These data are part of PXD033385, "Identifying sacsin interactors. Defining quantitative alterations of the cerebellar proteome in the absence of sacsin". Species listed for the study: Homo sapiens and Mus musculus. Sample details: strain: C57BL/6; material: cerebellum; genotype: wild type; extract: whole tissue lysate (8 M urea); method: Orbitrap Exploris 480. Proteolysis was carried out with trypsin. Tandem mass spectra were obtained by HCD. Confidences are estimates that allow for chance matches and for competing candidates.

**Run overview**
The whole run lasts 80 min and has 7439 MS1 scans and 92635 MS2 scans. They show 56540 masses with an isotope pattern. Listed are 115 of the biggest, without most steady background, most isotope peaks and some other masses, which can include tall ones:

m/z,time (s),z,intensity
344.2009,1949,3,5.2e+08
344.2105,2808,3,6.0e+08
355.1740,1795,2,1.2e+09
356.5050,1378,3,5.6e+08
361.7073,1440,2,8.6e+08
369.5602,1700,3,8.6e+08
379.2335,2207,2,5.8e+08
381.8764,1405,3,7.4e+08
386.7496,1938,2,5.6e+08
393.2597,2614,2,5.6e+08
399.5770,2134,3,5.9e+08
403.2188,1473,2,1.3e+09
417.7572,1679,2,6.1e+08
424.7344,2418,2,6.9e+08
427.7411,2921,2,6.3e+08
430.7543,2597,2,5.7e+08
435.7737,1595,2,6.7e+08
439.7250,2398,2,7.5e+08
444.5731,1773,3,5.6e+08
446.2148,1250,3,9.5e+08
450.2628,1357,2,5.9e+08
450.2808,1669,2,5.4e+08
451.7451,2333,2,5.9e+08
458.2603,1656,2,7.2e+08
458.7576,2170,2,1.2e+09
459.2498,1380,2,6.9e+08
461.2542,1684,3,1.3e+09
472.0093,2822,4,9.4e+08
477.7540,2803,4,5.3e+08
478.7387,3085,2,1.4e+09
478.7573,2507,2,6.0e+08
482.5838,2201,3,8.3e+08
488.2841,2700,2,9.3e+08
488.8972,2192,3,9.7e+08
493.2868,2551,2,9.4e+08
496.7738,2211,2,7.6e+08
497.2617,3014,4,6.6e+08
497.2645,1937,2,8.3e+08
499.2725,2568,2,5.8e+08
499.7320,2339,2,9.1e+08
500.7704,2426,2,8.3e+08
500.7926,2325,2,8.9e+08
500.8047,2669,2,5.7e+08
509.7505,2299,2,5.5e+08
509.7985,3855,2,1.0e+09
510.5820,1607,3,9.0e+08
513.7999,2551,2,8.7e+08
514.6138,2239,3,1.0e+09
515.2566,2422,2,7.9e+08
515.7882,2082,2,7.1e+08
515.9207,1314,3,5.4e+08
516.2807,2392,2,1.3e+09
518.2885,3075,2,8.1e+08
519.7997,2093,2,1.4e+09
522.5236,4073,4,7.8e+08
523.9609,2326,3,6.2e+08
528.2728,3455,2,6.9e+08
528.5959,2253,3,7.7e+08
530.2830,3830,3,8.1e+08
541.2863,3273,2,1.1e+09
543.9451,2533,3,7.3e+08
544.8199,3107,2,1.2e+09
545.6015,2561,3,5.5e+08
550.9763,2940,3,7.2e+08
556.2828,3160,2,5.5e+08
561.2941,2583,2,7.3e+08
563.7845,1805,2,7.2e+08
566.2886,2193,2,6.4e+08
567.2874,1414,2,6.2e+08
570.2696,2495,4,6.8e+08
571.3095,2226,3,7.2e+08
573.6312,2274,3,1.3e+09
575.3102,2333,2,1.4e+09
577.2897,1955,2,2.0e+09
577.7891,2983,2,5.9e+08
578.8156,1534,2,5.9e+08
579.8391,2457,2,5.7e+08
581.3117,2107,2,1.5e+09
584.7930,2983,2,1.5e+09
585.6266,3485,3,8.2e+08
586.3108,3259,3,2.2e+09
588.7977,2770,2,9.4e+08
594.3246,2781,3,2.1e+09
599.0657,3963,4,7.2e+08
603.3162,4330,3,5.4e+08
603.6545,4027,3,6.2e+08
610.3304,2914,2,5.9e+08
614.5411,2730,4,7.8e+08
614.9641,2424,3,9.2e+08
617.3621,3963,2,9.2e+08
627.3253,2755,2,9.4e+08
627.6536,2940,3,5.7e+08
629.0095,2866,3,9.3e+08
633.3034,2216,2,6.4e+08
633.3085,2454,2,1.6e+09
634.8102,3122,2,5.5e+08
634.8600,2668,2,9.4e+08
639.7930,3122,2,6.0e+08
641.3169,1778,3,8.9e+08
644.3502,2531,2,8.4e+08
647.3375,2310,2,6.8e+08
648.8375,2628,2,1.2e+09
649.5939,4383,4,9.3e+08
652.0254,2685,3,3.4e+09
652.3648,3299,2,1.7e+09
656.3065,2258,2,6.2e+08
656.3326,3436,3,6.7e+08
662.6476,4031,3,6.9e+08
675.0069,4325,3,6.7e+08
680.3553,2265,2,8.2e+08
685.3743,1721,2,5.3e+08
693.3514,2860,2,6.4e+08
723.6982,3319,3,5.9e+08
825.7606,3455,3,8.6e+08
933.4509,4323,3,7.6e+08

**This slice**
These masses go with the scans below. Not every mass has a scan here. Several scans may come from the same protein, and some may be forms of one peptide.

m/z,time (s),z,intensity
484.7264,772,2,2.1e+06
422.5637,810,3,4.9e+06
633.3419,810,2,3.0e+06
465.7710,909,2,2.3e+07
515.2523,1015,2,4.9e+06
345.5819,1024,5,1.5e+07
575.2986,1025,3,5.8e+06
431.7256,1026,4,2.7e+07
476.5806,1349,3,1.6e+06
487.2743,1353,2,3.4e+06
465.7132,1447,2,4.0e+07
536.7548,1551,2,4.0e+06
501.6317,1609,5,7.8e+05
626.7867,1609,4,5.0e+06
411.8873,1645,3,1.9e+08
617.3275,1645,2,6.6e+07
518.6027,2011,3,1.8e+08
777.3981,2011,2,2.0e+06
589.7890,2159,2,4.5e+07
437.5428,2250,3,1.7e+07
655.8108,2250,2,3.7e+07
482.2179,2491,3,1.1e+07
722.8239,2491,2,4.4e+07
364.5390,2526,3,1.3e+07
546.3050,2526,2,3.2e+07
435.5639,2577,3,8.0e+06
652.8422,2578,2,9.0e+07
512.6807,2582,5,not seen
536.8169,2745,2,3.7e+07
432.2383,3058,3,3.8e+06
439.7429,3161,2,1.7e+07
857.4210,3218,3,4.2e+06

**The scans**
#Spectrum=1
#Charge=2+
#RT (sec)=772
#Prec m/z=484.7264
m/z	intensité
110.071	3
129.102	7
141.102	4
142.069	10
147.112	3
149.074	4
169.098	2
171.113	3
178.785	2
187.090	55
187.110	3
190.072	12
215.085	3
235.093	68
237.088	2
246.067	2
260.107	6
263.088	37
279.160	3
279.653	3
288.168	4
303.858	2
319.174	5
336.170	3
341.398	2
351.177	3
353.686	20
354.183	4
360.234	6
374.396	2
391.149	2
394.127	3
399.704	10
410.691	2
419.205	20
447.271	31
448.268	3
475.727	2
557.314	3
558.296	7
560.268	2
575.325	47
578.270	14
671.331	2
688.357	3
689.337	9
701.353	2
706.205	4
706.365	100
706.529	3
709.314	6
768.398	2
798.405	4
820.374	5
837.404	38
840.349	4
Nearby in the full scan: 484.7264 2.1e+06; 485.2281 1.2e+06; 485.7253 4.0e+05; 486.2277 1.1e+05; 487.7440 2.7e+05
What it could be:
1. MMMQSGRK - almost certain, 99%
Peak labels: 129.102 -> y1-H2O; 147.112 -> y1; 235.093 -> a2; 260.107 -> internal-MQ; 263.088 -> b2; 279.160 -> y5-H2O^2; 279.653 -> y5-NH3^2; 288.168 -> y5^2; 353.686 -> y6^2; 360.234 -> y3; 391.149 -> internal-MMQ; 394.127 -> b3; 410.691 -> y7-NH3^2; 419.205 -> y7^2; 447.271 -> y4; 475.727 -> precursor-H2O^2; 557.314 -> y5-H2O; 558.296 -> y5-NH3; 575.325 -> y5; 688.357 -> y6-H2O; 689.337 -> y6-NH3; 706.365 -> y6; 820.374 -> y7-NH3; 837.404 -> y7

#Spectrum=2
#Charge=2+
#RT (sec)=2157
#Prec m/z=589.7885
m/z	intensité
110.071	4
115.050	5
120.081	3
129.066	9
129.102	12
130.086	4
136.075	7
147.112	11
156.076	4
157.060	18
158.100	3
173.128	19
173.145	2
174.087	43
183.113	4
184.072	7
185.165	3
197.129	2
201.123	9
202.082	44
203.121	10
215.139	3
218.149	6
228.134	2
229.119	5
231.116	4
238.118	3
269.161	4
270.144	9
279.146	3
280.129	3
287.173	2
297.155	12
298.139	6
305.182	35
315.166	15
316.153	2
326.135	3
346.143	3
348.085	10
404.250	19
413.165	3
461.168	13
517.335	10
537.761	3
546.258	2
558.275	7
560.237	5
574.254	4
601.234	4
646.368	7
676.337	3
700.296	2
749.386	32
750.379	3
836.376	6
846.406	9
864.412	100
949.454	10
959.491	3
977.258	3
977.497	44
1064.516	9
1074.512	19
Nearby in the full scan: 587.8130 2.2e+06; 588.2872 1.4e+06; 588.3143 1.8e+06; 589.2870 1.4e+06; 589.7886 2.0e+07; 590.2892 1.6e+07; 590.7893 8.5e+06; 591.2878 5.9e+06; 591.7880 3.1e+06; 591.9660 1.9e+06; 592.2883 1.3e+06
What it could be:
1. NSLDCEIVSAK - almost certain, 99%
Peak labels: 129.102 -> y1-H2O; 130.086 -> y1-NH3; 147.112 -> y1; 174.087 -> a2; 184.072 -> b2-H2O; 201.123 -> y2-NH3; 202.082 -> b2; 218.149 -> y2; 229.119 -> internal-LD; 287.173 -> a3; 297.155 -> b3-H2O; 298.139 -> b3-NH3; 305.182 -> y3; 315.166 -> b3; 316.153 -> internal-SLD; 346.143 -> internal-CEI; 348.085 -> internal-DCE; 404.250 -> y4; 413.165 -> b4-NH3; 461.168 -> internal-LDCE; 517.335 -> y5; 749.386 -> y7; 846.406 -> y8-H2O; 864.412 -> y8; 959.491 -> y9-H2O; 977.497 -> y9

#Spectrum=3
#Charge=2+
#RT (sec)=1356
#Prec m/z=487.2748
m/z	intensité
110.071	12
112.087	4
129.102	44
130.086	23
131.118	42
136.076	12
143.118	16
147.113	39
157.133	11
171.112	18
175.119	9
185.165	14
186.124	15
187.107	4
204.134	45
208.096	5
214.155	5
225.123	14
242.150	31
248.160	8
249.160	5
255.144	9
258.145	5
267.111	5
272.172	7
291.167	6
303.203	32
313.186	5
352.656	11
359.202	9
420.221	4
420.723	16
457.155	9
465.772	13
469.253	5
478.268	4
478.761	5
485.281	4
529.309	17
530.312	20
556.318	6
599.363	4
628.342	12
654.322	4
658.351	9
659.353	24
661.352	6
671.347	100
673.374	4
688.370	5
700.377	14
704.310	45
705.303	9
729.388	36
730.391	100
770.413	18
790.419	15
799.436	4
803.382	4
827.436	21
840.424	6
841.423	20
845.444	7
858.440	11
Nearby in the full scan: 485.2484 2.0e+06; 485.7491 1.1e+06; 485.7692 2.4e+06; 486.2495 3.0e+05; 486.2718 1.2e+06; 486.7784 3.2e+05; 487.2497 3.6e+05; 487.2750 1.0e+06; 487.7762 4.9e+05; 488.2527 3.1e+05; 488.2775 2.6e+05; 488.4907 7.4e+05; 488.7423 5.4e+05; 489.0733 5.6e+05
What it could be:
1. [Carbamyl]-TRLAADVGK - more likely than not, 70%
Peak labels: 112.087 -> imm R-NH3; 129.102 -> y1-H2O; 130.086 -> y1-NH3; 147.113 -> y1; 186.124 -> y2-H2O; 187.107 -> y2-NH3; 204.134 -> y2; 303.203 -> y3; 478.268 -> precursor-H2O^2; 478.761 -> precursor-NH3^2; 485.281 -> b4; 556.318 -> b5; 654.322 -> b6-NH3; 671.347 -> b6; 770.413 -> b7; 799.436 -> a8; 827.436 -> b8

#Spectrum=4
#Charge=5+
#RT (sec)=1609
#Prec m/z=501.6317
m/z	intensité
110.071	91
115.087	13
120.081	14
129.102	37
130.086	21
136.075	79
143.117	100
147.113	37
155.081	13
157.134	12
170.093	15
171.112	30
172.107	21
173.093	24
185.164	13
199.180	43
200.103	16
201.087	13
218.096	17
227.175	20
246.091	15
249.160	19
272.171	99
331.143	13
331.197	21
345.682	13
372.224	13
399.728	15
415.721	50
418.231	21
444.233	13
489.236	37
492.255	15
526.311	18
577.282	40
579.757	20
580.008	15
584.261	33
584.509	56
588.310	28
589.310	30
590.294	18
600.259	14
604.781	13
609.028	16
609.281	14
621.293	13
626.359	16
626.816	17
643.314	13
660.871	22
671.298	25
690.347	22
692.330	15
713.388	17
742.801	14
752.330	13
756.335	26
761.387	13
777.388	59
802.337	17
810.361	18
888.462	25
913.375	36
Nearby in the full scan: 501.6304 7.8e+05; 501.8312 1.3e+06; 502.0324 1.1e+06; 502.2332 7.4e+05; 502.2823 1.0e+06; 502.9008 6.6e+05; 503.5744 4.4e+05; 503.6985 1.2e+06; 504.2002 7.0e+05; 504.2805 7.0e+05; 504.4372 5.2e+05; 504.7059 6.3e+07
What it could be:
1. AVGRLEAVSHTSDMHCGYGDSPSK - highly likely, 90%
Peak labels: 110.071 -> imm H; 129.102 -> y1-H2O; 130.086 -> y1-NH3; 136.075 -> imm Y; 143.117 -> a2; 147.113 -> y1; 171.112 -> b2; 249.160 -> b5^2; 331.197 -> y3; 418.231 -> y4; 626.359 -> b6; 742.801 -> y14^2; 810.361 -> y8; 913.375 -> y9

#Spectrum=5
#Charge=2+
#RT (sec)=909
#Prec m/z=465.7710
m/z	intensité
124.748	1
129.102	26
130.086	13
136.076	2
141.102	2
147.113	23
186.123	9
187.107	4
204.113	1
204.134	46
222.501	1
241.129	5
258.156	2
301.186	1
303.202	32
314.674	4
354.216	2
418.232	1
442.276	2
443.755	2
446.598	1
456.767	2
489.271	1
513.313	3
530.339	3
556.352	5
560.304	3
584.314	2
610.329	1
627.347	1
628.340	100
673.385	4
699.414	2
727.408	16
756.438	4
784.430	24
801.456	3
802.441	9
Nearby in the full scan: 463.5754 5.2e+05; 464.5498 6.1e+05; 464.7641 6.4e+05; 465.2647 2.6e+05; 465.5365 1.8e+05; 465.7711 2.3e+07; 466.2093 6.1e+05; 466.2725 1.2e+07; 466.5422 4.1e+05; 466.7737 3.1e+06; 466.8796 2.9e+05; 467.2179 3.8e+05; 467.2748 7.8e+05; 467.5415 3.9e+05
What it could be:
1. TRLAADVGK - almost certain, 99%
Peak labels: 129.102 -> y1-H2O; 130.086 -> y1-NH3; 147.113 -> y1; 186.123 -> y2-H2O; 187.107 -> y2-NH3; 204.134 -> y2; 241.129 -> b2-NH3; 258.156 -> b2; 303.202 -> y3; 314.674 -> b6^2; 354.216 -> b3-NH3; 418.232 -> y4; 442.276 -> b4; 456.767 -> precursor-H2O^2; 489.271 -> y5; 513.313 -> b5; 560.304 -> y6; 610.329 -> b6-H2O; 628.340 -> b6; 673.385 -> y7; 699.414 -> a7; 727.408 -> b7; 756.438 -> a8; 784.430 -> b8

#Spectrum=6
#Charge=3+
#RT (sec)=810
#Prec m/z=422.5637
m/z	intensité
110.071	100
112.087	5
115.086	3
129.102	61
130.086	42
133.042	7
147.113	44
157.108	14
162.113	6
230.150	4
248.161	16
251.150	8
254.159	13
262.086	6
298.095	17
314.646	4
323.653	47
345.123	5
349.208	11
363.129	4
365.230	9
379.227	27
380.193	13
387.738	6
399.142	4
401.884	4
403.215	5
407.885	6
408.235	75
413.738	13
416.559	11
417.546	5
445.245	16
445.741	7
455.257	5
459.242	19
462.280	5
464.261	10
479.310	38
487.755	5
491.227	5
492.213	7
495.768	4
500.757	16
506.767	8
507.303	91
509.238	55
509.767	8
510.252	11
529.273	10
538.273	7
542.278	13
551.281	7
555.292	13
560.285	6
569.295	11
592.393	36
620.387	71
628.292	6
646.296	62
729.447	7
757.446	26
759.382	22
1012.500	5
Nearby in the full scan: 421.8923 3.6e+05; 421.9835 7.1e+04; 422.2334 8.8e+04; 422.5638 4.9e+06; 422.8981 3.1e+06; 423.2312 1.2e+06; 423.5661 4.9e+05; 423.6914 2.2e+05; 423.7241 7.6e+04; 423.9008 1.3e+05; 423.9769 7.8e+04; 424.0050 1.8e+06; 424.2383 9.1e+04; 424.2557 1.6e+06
What it could be:
1. RPPGVLHC[Carbamidomethyl]TTK - almost certain, 99%
Peak labels: 110.071 -> imm H; 112.087 -> imm R-NH3; 129.102 -> y1-H2O; 130.086 -> y1-NH3; 133.042 -> imm C(cam); 147.113 -> y1; 230.150 -> y2-H2O; 248.161 -> y2; 251.150 -> internal-LH; 254.159 -> b2; 262.086 -> internal-C[Carbamidomethyl]T; 298.095 -> internal-HC[Carbamidomethyl]; 314.646 -> y5-H2O^2; 323.653 -> y5^2; 349.208 -> y3; 379.227 -> b7^2; 380.193 -> y6^2; 399.142 -> internal-HC[Carbamidomethyl]T; 408.235 -> b4; 416.559 -> precursor-H2O^3; 459.242 -> b8^2; 479.310 -> a5; 491.227 -> y4-H2O; 492.213 -> y4-NH3; 500.757 -> b9-H2O^2; 506.767 -> y9^2; 507.303 -> b5; 509.238 -> y4; 509.767 -> b9^2; 510.252 -> internal-VLHC[Carbamidomethyl]; 551.281 -> b10-H2O^2; 555.292 -> y10^2; 560.285 -> b10^2; 592.393 -> a6; 620.387 -> b6; 628.292 -> y5-H2O; 646.296 -> y5; 729.447 -> a7; 757.446 -> b7; 759.382 -> y6

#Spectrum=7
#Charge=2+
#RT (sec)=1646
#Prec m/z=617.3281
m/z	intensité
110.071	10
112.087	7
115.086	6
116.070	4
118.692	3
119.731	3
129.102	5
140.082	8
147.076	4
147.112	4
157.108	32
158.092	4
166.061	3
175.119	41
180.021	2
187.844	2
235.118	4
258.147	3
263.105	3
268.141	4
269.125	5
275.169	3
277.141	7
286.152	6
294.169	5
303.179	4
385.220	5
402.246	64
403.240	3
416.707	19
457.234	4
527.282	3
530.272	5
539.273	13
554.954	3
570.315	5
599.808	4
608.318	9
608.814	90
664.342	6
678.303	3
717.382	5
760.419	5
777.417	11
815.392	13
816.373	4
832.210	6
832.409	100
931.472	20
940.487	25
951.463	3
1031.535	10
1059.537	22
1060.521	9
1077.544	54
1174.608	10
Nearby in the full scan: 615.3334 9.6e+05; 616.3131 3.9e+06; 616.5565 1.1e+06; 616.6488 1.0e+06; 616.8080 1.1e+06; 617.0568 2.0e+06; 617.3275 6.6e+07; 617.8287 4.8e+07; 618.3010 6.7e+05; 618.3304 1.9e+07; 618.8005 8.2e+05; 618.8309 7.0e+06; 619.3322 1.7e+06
What it could be:
1. RHYLFDVQR - almost certain, 99%
Peak labels: 110.071 -> imm H; 112.087 -> imm R-NH3; 157.108 -> y1-H2O; 158.092 -> y1-NH3; 175.119 -> y1; 277.141 -> b2-NH3; 286.152 -> y2-NH3; 294.169 -> b2; 303.179 -> y2; 385.220 -> y3-NH3; 402.246 -> y3; 416.707 -> b6^2; 457.234 -> b3; 530.272 -> b8^2; 539.273 -> y8^2; 570.315 -> b4; 608.318 -> precursor-H2O^2; 608.814 -> precursor-NH3^2; 664.342 -> y5; 717.382 -> b5; 777.417 -> y6; 832.409 -> b6; 931.472 -> b7; 940.487 -> y7; 1031.535 -> a8; 1059.537 -> b8; 1060.521 -> y8-NH3; 1077.544 -> y8

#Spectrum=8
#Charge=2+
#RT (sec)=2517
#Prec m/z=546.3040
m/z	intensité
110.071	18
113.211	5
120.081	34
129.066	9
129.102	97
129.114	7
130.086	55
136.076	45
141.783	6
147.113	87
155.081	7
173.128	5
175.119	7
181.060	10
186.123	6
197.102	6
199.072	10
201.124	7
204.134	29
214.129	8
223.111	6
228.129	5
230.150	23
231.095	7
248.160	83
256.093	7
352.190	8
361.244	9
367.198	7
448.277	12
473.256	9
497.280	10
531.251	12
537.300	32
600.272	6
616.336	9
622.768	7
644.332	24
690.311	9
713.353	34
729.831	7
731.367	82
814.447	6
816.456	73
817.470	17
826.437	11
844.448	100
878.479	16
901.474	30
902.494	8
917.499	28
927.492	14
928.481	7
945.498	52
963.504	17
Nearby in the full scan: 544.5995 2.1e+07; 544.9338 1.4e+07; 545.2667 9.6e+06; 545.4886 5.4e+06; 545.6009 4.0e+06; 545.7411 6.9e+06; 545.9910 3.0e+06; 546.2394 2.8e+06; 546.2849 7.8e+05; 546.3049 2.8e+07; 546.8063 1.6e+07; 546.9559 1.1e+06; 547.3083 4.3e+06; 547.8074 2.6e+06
What it could be:
1. GRWMLSLTK - almost certain, 99%
Peak labels: 129.102 -> y1-H2O; 129.114 -> imm R; 130.086 -> y1-NH3; 147.113 -> y1; 173.128 -> internal-LS-CO; 197.102 -> b2-NH3; 201.124 -> internal-LS; 214.129 -> b2; 230.150 -> y2-H2O; 248.160 -> y2; 361.244 -> y3; 448.277 -> y4; 473.256 -> b8^2; 531.251 -> b4; 537.300 -> precursor-H2O^2; 616.336 -> a5; 644.332 -> b5; 713.353 -> b6-H2O; 731.367 -> b6; 816.456 -> a7; 826.437 -> b7-H2O; 844.448 -> b7; 878.479 -> y7; 917.499 -> a8; 927.492 -> b8-H2O; 945.498 -> b8

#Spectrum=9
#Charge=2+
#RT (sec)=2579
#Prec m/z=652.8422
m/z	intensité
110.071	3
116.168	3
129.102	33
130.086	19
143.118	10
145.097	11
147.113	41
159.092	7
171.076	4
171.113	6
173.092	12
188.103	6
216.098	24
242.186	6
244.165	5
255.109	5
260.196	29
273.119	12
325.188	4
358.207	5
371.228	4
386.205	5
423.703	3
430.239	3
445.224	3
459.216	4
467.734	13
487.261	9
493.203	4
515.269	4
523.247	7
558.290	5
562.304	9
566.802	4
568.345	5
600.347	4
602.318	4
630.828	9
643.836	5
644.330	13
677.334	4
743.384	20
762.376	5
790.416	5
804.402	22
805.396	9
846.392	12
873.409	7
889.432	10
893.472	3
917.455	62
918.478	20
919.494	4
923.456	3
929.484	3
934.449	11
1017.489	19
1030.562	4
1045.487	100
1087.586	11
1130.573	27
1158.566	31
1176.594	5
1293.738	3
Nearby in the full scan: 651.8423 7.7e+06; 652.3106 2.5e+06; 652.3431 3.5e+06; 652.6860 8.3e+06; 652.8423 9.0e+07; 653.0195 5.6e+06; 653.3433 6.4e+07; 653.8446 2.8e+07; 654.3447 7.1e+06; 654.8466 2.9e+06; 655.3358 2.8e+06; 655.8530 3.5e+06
What it could be:
1. TAWRLDCAQLK - almost certain, 99%
Peak labels: 129.102 -> y1-H2O; 130.086 -> y1-NH3; 145.097 -> a2; 147.113 -> y1; 159.092 -> imm W; 173.092 -> b2; 242.186 -> y2-H2O; 260.196 -> y2; 371.228 -> y3-NH3; 423.703 -> b7^2; 459.216 -> b8^2; 515.269 -> b4; 523.247 -> b9^2; 558.290 -> y9-NH3^2; 562.304 -> y5; 566.802 -> y9^2; 602.318 -> y10^2; 643.836 -> precursor-H2O^2; 644.330 -> precursor-NH3^2; 677.334 -> y6; 743.384 -> b6; 790.416 -> y7; 846.392 -> b7; 929.484 -> y8-NH3; 1017.489 -> a9; 1045.487 -> b9; 1130.573 -> a10; 1158.566 -> b10

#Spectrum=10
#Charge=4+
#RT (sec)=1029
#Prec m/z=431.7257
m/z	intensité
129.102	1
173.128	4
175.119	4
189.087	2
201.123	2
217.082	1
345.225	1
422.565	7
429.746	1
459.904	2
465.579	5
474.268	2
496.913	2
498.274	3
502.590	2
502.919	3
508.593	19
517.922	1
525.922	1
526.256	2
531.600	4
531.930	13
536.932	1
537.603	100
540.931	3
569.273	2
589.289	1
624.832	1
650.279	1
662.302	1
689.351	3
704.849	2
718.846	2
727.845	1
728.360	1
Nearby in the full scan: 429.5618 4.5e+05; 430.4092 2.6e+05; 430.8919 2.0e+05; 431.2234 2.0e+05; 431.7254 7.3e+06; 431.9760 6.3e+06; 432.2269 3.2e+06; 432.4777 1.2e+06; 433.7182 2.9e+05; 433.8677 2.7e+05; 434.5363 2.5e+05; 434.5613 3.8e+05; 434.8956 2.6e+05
What it could be:
1. LSEENRHLRDEGLR - almost certain, 99%
Peak labels: 173.128 -> a2; 175.119 -> y1; 189.087 -> internal-SE-CO; 201.123 -> b2; 217.082 -> internal-SE; 345.225 -> y3; 422.565 -> y10^3; 429.746 -> y7^2; 465.579 -> y11^3; 474.268 -> y4; 498.274 -> y8^2; 508.593 -> y12^3; 537.603 -> y13^3; 589.289 -> y5; 624.832 -> y10-NH3^2; 689.351 -> y11-NH3^2; 718.846 -> b12^2; 728.360 -> y6-NH3

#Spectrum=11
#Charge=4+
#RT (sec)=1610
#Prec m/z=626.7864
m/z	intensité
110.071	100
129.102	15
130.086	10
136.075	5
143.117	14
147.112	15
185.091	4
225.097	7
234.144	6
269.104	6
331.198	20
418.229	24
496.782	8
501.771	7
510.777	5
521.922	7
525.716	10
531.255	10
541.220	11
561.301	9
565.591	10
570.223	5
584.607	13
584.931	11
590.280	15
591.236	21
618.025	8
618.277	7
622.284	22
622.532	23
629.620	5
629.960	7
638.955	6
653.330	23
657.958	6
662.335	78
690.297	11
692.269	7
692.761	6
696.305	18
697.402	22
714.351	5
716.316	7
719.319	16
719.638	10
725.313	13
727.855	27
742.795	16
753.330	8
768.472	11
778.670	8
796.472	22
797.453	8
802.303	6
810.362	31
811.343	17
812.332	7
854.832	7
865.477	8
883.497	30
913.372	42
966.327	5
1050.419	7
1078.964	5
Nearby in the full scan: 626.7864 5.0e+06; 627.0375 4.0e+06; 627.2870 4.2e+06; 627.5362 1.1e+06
Same neutral mass as scan 4, at another charge and at about the same time. The peaks in common include scan 4's y1, y3, y4, y8, y9 and y14^2.
What it could be:
1. AVGRLEAVSHTSDMHCGYGDSPSK - almost certain, 99%
Peak labels: 110.071 -> imm H; 129.102 -> y1-H2O; 130.086 -> y1-NH3; 136.075 -> imm Y; 143.117 -> a2; 147.112 -> y1; 185.091 -> internal-SP; 225.097 -> internal-SH; 234.144 -> y2; 269.104 -> internal-MH; 331.198 -> y3; 418.229 -> y4; 501.771 -> b10-H2O^2; 510.777 -> b10^2; 525.716 -> y10^2; 531.255 -> b15^3; 541.220 -> y15^3; 561.301 -> b11^2; 565.591 -> b16^3; 570.223 -> y16^3; 584.607 -> b17^3; 590.280 -> y6; 591.236 -> y11^2; 622.284 -> precursor-H2O^4; 622.532 -> precursor-NH3^4; 638.955 -> b18^3; 653.330 -> b13-H2O^2; 657.958 -> b19^3; 662.335 -> b13^2; 692.269 -> y13^2; 696.305 -> b20^3; 697.402 -> b7; 725.313 -> b21^3; 727.855 -> b14^2; 742.795 -> y14^2; 753.330 -> y7; 768.472 -> a8; 778.670 -> y22^3; 796.472 -> b8; 802.303 -> y15-H2O^2; 810.362 -> y8; 854.832 -> y16^2; 865.477 -> b9-H2O; 883.497 -> b9; 913.372 -> y9; 1050.419 -> y10; 1078.964 -> b21-NH3^2

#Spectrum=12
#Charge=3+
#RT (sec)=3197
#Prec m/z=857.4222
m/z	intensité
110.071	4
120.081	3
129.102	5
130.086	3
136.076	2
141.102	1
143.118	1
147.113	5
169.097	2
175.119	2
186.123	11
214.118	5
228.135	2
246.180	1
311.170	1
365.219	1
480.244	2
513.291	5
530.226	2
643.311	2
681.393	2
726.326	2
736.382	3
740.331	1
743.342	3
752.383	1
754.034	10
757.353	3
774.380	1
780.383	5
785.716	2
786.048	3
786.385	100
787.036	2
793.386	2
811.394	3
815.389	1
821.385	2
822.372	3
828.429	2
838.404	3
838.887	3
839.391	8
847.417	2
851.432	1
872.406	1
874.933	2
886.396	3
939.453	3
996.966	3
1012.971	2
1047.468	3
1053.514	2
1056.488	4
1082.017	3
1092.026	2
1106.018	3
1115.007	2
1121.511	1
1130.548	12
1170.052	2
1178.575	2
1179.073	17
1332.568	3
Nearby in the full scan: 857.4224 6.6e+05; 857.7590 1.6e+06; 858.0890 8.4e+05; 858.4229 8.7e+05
What it could be:
1. NVPPGLDEYNPFSDSRTPPPGSVK - almost certain, 99%
Peak labels: 120.081 -> imm F; 129.102 -> y1-H2O; 130.086 -> y1-NH3; 136.076 -> imm Y; 147.113 -> y1; 186.123 -> a2; 214.118 -> b2; 246.180 -> y2; 311.170 -> b3; 365.219 -> internal-PPGL; 480.244 -> internal-PPGLD; 513.291 -> y10^2; 681.393 -> y7; 736.382 -> y14^2; 754.034 -> y21^3; 786.385 -> y22^3; 874.933 -> y16^2; 886.396 -> b16-NH3^2; 939.453 -> y17^2; 996.966 -> y18^2; 1053.514 -> y19^2; 1082.017 -> y20^2; 1130.548 -> y21^2; 1170.052 -> y22-H2O^2; 1179.073 -> y22^2

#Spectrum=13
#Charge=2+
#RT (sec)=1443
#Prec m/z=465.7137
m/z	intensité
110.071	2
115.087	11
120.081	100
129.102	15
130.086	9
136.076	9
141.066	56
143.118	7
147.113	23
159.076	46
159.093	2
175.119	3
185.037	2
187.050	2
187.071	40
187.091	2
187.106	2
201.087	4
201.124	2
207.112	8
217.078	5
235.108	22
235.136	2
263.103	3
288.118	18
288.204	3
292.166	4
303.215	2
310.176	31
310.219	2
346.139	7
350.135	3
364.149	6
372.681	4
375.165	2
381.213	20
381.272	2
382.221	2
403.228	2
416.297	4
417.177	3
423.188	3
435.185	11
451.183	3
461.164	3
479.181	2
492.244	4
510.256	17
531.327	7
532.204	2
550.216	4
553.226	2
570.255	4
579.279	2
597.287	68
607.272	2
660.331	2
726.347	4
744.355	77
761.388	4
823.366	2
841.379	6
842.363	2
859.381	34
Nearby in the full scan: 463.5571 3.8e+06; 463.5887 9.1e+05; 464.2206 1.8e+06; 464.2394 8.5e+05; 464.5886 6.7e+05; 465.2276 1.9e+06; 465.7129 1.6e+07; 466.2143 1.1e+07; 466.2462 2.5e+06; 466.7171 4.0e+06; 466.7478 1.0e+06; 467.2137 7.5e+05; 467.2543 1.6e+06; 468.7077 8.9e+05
What it could be:
1. ADFSEAYK - almost certain, 99%
Peak labels: 120.081 -> imm F; 129.102 -> y1-H2O; 130.086 -> y1-NH3; 136.076 -> imm Y; 147.113 -> y1; 159.076 -> a2; 187.071 -> b2; 201.087 -> internal-EA; 207.112 -> internal-FS-CO; 235.108 -> internal-FS; 263.103 -> internal-DF; 288.118 -> internal-SEA; 292.166 -> y2-H2O; 310.176 -> y2; 346.139 -> internal-FSE-H2O; 350.135 -> internal-DFS; 364.149 -> internal-FSE; 372.681 -> y6^2; 381.213 -> y3; 435.185 -> internal-FSEA; 451.183 -> internal-SEAY; 492.244 -> y4-H2O; 510.256 -> y4; 532.204 -> b5-H2O; 550.216 -> b5; 579.279 -> y5-H2O; 597.287 -> y5; 726.347 -> y6-H2O; 744.355 -> y6; 841.379 -> y7-H2O; 842.363 -> y7-NH3; 859.381 -> y7

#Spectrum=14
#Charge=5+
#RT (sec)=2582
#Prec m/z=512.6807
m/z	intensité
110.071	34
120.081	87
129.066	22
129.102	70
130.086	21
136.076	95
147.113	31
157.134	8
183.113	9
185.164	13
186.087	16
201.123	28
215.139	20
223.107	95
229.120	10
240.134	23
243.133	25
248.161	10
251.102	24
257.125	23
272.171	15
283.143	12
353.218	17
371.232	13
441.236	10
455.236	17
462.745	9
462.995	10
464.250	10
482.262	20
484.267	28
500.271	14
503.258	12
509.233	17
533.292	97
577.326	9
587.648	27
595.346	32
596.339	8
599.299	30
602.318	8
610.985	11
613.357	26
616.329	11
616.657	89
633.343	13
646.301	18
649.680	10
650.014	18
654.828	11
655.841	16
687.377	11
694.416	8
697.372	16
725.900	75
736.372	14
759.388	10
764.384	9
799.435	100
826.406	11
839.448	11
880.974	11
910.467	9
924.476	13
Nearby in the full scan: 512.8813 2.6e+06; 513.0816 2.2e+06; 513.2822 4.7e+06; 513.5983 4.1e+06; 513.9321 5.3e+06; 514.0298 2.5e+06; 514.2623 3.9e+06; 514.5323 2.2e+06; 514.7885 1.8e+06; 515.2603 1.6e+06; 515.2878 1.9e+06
Against scan 6, the neutral mass is about 1293.70 Da heavier. Recurring here: scan 6's y1, y2, y4, y5 and y6.
What it could be:
1. EKLELVSYFGKRPPGVLHC[Carbamidomethyl]TTK - almost certain, 99%
Peak labels: 110.071 -> imm H; 120.081 -> imm F; 129.102 -> y1-H2O; 130.086 -> y1-NH3; 136.076 -> imm Y; 147.113 -> y1; 215.139 -> internal-LE-CO; 223.107 -> internal-SY-CO; 240.134 -> b2-H2O; 243.133 -> internal-LE; 248.161 -> y2; 251.102 -> internal-SY; 353.218 -> b3-H2O; 371.232 -> b3; 482.262 -> b4-H2O; 484.267 -> b12^3; 500.271 -> b4; 509.233 -> y4; 533.292 -> y14^3; 587.648 -> y15^3; 595.346 -> b5-H2O; 613.357 -> b5; 616.657 -> y16^3; 633.343 -> y11^2; 646.301 -> y5; 649.680 -> y17^3; 650.014 -> y17^3 iso1; 687.377 -> y18^3; 694.416 -> b6-H2O; 725.900 -> b12^2; 759.388 -> y6; 799.435 -> y14^2; 880.974 -> y15^2; 924.476 -> y16^2

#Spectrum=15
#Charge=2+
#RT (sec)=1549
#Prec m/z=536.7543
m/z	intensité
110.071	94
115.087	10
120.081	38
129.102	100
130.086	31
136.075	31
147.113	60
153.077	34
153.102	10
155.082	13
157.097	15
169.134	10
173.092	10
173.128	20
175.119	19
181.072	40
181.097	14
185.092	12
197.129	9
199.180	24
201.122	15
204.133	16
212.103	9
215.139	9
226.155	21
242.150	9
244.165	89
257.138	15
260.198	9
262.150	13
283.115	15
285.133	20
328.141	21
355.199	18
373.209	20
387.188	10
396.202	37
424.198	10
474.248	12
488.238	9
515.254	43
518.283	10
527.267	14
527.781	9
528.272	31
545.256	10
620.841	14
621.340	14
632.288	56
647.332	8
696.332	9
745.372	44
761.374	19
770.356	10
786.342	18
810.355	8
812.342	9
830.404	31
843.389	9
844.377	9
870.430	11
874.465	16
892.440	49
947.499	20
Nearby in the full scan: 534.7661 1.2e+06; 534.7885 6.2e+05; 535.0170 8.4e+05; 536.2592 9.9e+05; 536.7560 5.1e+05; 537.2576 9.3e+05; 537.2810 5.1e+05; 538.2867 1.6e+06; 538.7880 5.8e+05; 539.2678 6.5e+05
What it could be:
1. [Carbamyl]-HFISGDEPK - highly likely, 90%
Peak labels: 110.071 -> imm H; 120.081 -> imm F; 129.102 -> y1-H2O; 130.086 -> y1-NH3; 147.113 -> y1; 153.077 -> a1; 173.128 -> internal-IS-CO; 181.072 -> b1; 201.122 -> internal-IS; 226.155 -> y2-H2O; 244.165 -> y2; 328.141 -> b2; 355.199 -> y3-H2O; 373.209 -> y3; 488.238 -> y4; 545.256 -> y5; 632.288 -> y6; 745.372 -> y7; 892.440 -> y8

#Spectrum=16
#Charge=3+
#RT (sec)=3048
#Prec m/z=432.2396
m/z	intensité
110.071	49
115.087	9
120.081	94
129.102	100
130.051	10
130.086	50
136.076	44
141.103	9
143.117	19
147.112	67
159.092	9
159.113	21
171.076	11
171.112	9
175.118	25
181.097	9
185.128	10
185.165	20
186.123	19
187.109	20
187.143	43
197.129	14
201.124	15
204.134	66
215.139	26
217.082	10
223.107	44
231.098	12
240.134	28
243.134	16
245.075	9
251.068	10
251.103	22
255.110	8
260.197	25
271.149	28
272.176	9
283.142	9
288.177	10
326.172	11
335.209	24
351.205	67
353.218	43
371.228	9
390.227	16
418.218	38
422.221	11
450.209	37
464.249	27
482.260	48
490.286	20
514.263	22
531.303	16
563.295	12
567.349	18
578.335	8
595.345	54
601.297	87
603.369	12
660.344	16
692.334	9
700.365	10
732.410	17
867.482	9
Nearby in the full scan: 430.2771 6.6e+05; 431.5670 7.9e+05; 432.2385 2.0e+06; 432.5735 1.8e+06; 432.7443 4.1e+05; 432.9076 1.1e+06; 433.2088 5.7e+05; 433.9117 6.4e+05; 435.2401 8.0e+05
What it could be:
1. [Glu->pyro-Glu]-EKLELVSYFGK - more likely than not, 70%
Peak labels: 120.081 -> imm F; 129.102 -> y1-H2O; 130.086 -> y1-NH3; 136.076 -> imm Y; 147.112 -> y1; 186.123 -> y2-H2O; 187.109 -> y2-NH3; 204.134 -> y2; 215.139 -> internal-LE-CO; 223.107 -> b2-NH3; 240.134 -> b2; 243.134 -> internal-LE; 251.103 -> internal-SY; 335.209 -> b3-H2O; 351.205 -> y3; 353.218 -> b3; 371.228 -> internal-KLE; 464.249 -> b4-H2O; 482.260 -> b4; 514.263 -> y4; 567.349 -> a5; 595.345 -> b5; 601.297 -> y5; 700.365 -> y6

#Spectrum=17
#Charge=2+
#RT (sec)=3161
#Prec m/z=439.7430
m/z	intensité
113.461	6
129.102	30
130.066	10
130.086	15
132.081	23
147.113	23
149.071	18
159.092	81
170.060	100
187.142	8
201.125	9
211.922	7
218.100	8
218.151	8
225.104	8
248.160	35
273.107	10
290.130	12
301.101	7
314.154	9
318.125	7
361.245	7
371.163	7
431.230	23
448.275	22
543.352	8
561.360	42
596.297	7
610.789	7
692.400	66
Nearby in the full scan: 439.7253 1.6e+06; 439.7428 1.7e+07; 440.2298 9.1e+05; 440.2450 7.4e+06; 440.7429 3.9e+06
Against scan 8, the neutral mass is about 213.12 Da lighter. Shared peaks include scan 8's y1, y2, y3 and y4. Moved by the same mass: that scan's b4 to 318.125 (b2 here).
What it could be:
1. WMLSLTK - almost certain, 99%
Peak labels: 129.102 -> y1-H2O; 130.086 -> y1-NH3; 147.113 -> y1; 159.092 -> imm W; 201.125 -> internal-LS; 248.160 -> y2; 290.130 -> a2; 318.125 -> b2; 361.245 -> y3; 431.230 -> precursor-NH3^2; 448.275 -> y4; 543.352 -> y5-H2O; 561.360 -> y5; 692.400 -> y6

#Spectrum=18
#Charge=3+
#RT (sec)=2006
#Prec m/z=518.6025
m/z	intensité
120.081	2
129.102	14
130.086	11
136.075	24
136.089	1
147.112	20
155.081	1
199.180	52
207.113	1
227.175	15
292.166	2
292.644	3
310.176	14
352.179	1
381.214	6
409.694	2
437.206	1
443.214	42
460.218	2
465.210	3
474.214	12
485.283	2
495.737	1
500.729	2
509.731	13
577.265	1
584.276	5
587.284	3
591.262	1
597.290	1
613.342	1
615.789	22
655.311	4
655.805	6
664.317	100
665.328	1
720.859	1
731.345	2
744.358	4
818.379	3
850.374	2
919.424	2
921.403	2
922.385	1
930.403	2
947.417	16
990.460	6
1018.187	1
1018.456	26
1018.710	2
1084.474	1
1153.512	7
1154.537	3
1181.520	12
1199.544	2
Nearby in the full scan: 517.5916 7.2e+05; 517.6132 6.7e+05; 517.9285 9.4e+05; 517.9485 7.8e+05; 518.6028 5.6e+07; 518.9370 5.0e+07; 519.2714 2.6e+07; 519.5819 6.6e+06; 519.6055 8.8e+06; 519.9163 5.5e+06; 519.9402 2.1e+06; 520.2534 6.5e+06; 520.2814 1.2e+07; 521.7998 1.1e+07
Compared with scan 13, the neutral mass is about 623.37 Da heavier. The peaks in common include scan 13's y1, y2, y3, y5 and y6.
What it could be:
1. IIPGSRADFSEAYK - almost certain, 99%
Peak labels: 120.081 -> imm F; 129.102 -> y1-H2O; 130.086 -> y1-NH3; 136.075 -> imm Y; 147.112 -> y1; 155.081 -> internal-PG; 199.180 -> a2; 227.175 -> b2; 292.166 -> y2-H2O; 310.176 -> y2; 381.214 -> y3; 443.214 -> y12^3; 584.276 -> internal-PGSRAD; 587.284 -> y10^2; 597.290 -> y5; 615.789 -> y11^2; 655.311 -> y12-H2O^2; 655.805 -> y12-NH3^2; 664.317 -> y12^2; 720.859 -> y13^2; 744.358 -> y6

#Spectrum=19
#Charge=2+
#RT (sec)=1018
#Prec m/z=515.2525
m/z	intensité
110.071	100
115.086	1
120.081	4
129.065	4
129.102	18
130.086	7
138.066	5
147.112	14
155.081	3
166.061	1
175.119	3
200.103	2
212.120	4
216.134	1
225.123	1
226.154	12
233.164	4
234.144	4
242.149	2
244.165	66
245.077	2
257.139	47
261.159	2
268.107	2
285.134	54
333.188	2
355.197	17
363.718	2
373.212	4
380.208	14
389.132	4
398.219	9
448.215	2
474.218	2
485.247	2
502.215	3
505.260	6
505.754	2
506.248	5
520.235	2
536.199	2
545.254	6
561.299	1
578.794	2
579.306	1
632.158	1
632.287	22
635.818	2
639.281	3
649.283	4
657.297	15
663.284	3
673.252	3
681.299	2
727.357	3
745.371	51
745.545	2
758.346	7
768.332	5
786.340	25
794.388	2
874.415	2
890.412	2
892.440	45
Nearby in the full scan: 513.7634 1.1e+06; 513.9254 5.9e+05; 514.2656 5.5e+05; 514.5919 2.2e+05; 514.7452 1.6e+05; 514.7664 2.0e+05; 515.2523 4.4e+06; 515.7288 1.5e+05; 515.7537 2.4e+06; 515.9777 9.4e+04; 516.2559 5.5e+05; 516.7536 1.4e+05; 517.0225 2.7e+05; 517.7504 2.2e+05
Against scan 15, this peptide measures about 43.00 Da lighter. Shared peaks include scan 15's y1, y2, y3, y5, y6, y7 and y8. Shifted by that mass: scan 15's b2 to 285.134.
What it could be:
1. HFISGDEPK - almost certain, 99%
Peak labels: 110.071 -> imm H; 120.081 -> imm F; 129.102 -> y1-H2O; 130.086 -> y1-NH3; 147.112 -> y1; 226.154 -> y2-H2O; 233.164 -> internal-FI-CO; 244.165 -> y2; 245.077 -> internal-DE; 257.139 -> a2; 261.159 -> internal-FI; 285.134 -> b2; 355.197 -> y3-H2O; 373.212 -> y3; 380.208 -> b3-H2O; 389.132 -> internal-SGDE; 398.219 -> b3; 485.247 -> b4; 506.248 -> precursor-H2O^2; 545.254 -> y5; 632.287 -> y6; 639.281 -> b6-H2O; 657.297 -> b6; 727.357 -> y7-H2O; 745.371 -> y7; 758.346 -> a7; 768.332 -> b7-H2O; 786.340 -> b7; 892.440 -> y8

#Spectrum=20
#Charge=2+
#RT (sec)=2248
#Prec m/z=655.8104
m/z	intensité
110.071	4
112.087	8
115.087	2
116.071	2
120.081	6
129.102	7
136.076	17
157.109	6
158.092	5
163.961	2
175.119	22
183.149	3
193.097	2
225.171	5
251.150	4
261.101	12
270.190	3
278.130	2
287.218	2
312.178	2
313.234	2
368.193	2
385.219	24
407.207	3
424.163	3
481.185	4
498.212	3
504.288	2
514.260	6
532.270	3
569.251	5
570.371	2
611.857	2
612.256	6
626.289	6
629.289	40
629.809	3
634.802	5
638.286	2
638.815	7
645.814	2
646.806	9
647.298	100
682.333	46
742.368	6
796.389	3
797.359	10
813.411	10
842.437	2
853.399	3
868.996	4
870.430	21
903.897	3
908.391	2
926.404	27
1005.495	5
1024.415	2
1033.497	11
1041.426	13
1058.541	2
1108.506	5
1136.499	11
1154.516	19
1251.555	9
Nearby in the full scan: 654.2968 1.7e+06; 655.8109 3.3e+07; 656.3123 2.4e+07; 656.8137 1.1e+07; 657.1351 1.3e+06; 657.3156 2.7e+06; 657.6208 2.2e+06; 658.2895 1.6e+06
What it could be:
1. RLDEDLAGYCR - almost certain, 99%
Peak labels: 112.087 -> imm R-NH3; 136.076 -> imm Y; 157.109 -> y1-H2O; 158.092 -> y1-NH3; 175.119 -> y1; 261.101 -> y2-NH3; 270.190 -> b2; 278.130 -> y2; 368.193 -> b3-NH3; 385.219 -> b3; 407.207 -> b7^2; 424.163 -> y3-NH3; 481.185 -> y4-NH3; 498.212 -> y4; 514.260 -> b4; 569.251 -> y5; 612.256 -> b5-NH3; 629.289 -> b5; 646.806 -> precursor-H2O^2; 647.298 -> precursor-NH3^2; 682.333 -> y6; 742.368 -> b6; 796.389 -> b7-NH3; 797.359 -> y7; 813.411 -> b7; 842.437 -> a8; 853.399 -> b8-NH3; 870.430 -> b8; 908.391 -> y8-H2O; 926.404 -> y8; 1005.495 -> a9; 1033.497 -> b9; 1041.426 -> y9; 1108.506 -> a10; 1136.499 -> b10; 1154.516 -> y10

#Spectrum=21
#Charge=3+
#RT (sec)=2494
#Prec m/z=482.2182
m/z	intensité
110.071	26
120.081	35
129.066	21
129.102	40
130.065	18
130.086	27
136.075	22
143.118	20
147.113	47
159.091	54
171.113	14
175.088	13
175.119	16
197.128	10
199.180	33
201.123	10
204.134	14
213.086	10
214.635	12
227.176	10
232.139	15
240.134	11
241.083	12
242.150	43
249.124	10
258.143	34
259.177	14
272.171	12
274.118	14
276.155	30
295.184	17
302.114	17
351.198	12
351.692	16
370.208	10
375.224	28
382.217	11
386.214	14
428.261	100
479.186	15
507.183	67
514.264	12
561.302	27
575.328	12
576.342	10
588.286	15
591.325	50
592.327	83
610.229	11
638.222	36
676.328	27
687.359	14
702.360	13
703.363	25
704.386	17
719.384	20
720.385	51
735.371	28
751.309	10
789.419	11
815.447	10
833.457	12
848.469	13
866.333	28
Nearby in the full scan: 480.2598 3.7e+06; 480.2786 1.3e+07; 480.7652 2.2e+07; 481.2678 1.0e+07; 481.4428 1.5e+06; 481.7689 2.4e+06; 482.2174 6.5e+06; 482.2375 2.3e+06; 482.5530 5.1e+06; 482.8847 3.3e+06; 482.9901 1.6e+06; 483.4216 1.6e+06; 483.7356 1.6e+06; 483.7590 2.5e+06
What it could be:
1. EEEHMIDWVEK - almost certain, 99%
Peak labels: 110.071 -> imm H; 129.102 -> y1-H2O; 130.086 -> y1-NH3; 147.113 -> y1; 159.091 -> imm W; 241.083 -> b2-H2O; 258.143 -> y2-H2O; 276.155 -> y2; 375.224 -> y3; 507.183 -> b4-H2O; 514.264 -> internal-IDWV; 561.302 -> y4; 638.222 -> b5-H2O; 676.328 -> y5; 751.309 -> b6-H2O; 789.419 -> y6; 866.333 -> b7-H2O

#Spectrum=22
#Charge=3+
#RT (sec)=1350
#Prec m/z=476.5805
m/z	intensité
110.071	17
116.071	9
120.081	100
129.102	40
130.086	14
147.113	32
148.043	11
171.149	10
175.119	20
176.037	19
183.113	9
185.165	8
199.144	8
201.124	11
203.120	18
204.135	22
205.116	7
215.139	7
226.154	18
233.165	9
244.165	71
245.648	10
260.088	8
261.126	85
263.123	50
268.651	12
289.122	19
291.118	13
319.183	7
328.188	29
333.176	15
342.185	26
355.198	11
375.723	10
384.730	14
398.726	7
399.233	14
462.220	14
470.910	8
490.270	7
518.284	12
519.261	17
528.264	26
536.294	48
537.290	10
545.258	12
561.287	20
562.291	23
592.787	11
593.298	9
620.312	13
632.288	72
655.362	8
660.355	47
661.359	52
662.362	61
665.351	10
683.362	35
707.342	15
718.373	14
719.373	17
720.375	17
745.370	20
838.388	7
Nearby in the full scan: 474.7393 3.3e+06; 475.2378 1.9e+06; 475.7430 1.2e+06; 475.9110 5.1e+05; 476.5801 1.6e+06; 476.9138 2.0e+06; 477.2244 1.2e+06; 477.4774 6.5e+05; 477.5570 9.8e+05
Compared with scan 19, this peptide measures about 398.23 Da heavier. The peaks in common include that scan's y1, y2, y5, y6 and y7. Shifted by that mass: that scan's b2 to 683.362 (b5 here).
What it could be:
1. ELRHFISGDEPK - almost certain, 99%
Peak labels: 110.071 -> imm H; 120.081 -> imm F; 129.102 -> y1-H2O; 130.086 -> y1-NH3; 147.113 -> y1; 183.113 -> internal-IS-H2O; 201.124 -> internal-IS; 215.139 -> a2; 226.154 -> y2-H2O; 244.165 -> y2; 260.088 -> internal-SGD; 268.651 -> b4^2; 333.176 -> b5-H2O^2; 342.185 -> b5^2; 355.198 -> y3-H2O; 398.726 -> b6^2; 399.233 -> b3; 518.284 -> b4-H2O; 519.261 -> b4-NH3; 528.264 -> b9^2; 536.294 -> b4; 545.258 -> y5; 592.787 -> b10^2; 593.298 -> y10^2; 632.288 -> y6; 655.362 -> a5; 665.351 -> b5-H2O; 683.362 -> b5; 745.370 -> y7

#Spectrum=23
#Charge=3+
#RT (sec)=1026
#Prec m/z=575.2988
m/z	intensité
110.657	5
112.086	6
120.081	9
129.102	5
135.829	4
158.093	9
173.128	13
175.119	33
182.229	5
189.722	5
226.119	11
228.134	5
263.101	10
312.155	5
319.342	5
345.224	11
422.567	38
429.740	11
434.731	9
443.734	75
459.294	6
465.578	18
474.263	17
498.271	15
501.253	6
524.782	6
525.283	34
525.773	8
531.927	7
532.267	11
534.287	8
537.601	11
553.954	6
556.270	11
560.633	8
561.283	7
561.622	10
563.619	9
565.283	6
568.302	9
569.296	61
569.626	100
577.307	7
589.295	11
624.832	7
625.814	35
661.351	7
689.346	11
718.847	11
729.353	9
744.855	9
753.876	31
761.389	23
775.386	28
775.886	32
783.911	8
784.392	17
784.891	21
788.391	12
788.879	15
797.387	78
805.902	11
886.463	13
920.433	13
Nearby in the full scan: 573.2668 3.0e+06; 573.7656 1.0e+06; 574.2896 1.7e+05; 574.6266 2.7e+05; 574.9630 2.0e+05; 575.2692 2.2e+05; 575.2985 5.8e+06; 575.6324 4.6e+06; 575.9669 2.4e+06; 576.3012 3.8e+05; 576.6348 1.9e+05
Same neutral mass as scan 10, in a different charge state and at about the same time. Shared peaks include that scan's y1, y3, y4, y5, y7^2, y8^2, y11^3 and y13^3.
What it could be:
1. LSEENRHLRDEGLR - almost certain, 99%
Peak labels: 112.086 -> imm R-NH3; 158.093 -> y1-NH3; 173.128 -> a2; 175.119 -> y1; 312.155 -> b3-H2O; 345.224 -> y3; 429.740 -> y7^2; 465.578 -> y11^3; 474.263 -> y4; 498.271 -> y8^2; 537.601 -> y13^3; 568.302 -> b9^2; 569.296 -> precursor-H2O^3; 569.626 -> precursor-NH3^3; 589.295 -> y5; 624.832 -> y10-NH3^2; 625.814 -> b10^2; 689.346 -> y11-NH3^2; 718.847 -> b12^2; 729.353 -> b6; 753.876 -> y12-NH3^2; 775.386 -> b13^2; 775.886 -> b13^2 iso1; 797.387 -> y13-NH3^2; 805.902 -> y13^2

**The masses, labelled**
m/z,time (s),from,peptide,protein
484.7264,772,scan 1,MMMQSGRK,Slc25a4 (or a close relative)
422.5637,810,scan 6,RPPGVLHC[Carbamidomethyl]TTK,Cnp
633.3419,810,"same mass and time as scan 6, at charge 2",RPPGVLHC[Carbamidomethyl]TTK,Cnp
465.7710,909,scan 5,TRLAADVGK,Slc25a4 (or a close relative)
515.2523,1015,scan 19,HFISGDEPK,Cnp
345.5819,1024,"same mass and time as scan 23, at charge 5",LSEENRHLRDEGLR,Vapa
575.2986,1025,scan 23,LSEENRHLRDEGLR,Vapa
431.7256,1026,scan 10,LSEENRHLRDEGLR,Vapa
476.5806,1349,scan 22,ELRHFISGDEPK,Cnp
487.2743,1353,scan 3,[Carbamyl]-TRLAADVGK (uncertain),"Slc25a4 (or a close relative), if the peptide is right"
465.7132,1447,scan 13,ADFSEAYK,Cnp
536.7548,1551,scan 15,[Carbamyl]-HFISGDEPK,Cnp
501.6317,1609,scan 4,AVGRLEAVSHTSDMHCGYGDSPSK,Cap1
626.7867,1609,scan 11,AVGRLEAVSHTSDMHCGYGDSPSK,Cap1
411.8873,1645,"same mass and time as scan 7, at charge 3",RHYLFDVQR,Atp5pb
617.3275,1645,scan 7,RHYLFDVQR,Atp5pb
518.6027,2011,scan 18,IIPGSRADFSEAYK,Cnp
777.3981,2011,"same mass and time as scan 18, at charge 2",IIPGSRADFSEAYK,Cnp
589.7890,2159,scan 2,NSLDCEIVSAK,Cap1
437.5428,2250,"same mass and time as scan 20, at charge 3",RLDEDLAGYCR,Cnp
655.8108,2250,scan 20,RLDEDLAGYCR,Cnp
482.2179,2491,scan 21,EEEHMIDWVEK,Atp5pb
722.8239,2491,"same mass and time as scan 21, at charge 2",EEEHMIDWVEK,Atp5pb
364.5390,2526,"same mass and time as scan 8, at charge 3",GRWMLSLTK,Cnp
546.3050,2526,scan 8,GRWMLSLTK,Cnp
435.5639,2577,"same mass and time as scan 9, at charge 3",TAWRLDCAQLK,Cnp
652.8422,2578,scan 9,TAWRLDCAQLK,Cnp
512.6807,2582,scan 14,EKLELVSYFGKRPPGVLHC[Carbamidomethyl]TTK,Cnp
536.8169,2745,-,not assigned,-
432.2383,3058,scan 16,[Glu->pyro-Glu]-EKLELVSYFGK (uncertain),"Cnp, if the peptide is right"
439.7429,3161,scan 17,WMLSLTK,Cnp
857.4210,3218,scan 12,NVPPGLDEYNPFSDSRTPPPGSVK,Scamp1

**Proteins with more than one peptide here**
- Scans 1 and 5: 2 peptides of ADP/ATP translocase 1 (Slc25a4, P48962). These scans cover residues 139-147 and 238-245 of its 298 residues. Each could also come from a close relative. Scan 3 may belong here too.
- Scans 2, 4 and 11: 2 peptides of Adenylyl cyclase-associated protein 1 (Cap1, P40124). These scans cover residues 14-37 and 422-432 of its 474 residues.
- Scans 6, 8, 9, 13, 14, 15, 17, 18, 19, 20 and 22: 10 peptides of 2',3'-cyclic-nucleotide 3'-phosphodiesterase (Cnp, P16330). These scans cover residues 88-112, 151-161, 221-254 and 377-385 of its 420 residues. Scan 16 may belong here too.
- Scans 7 and 21: 2 peptides of ATP synthase peripheral stalk subunit b, mitochondrial (Atp5pb, Q9CQQ7). These scans cover residues 163-171 and 211-221 of its 256 residues.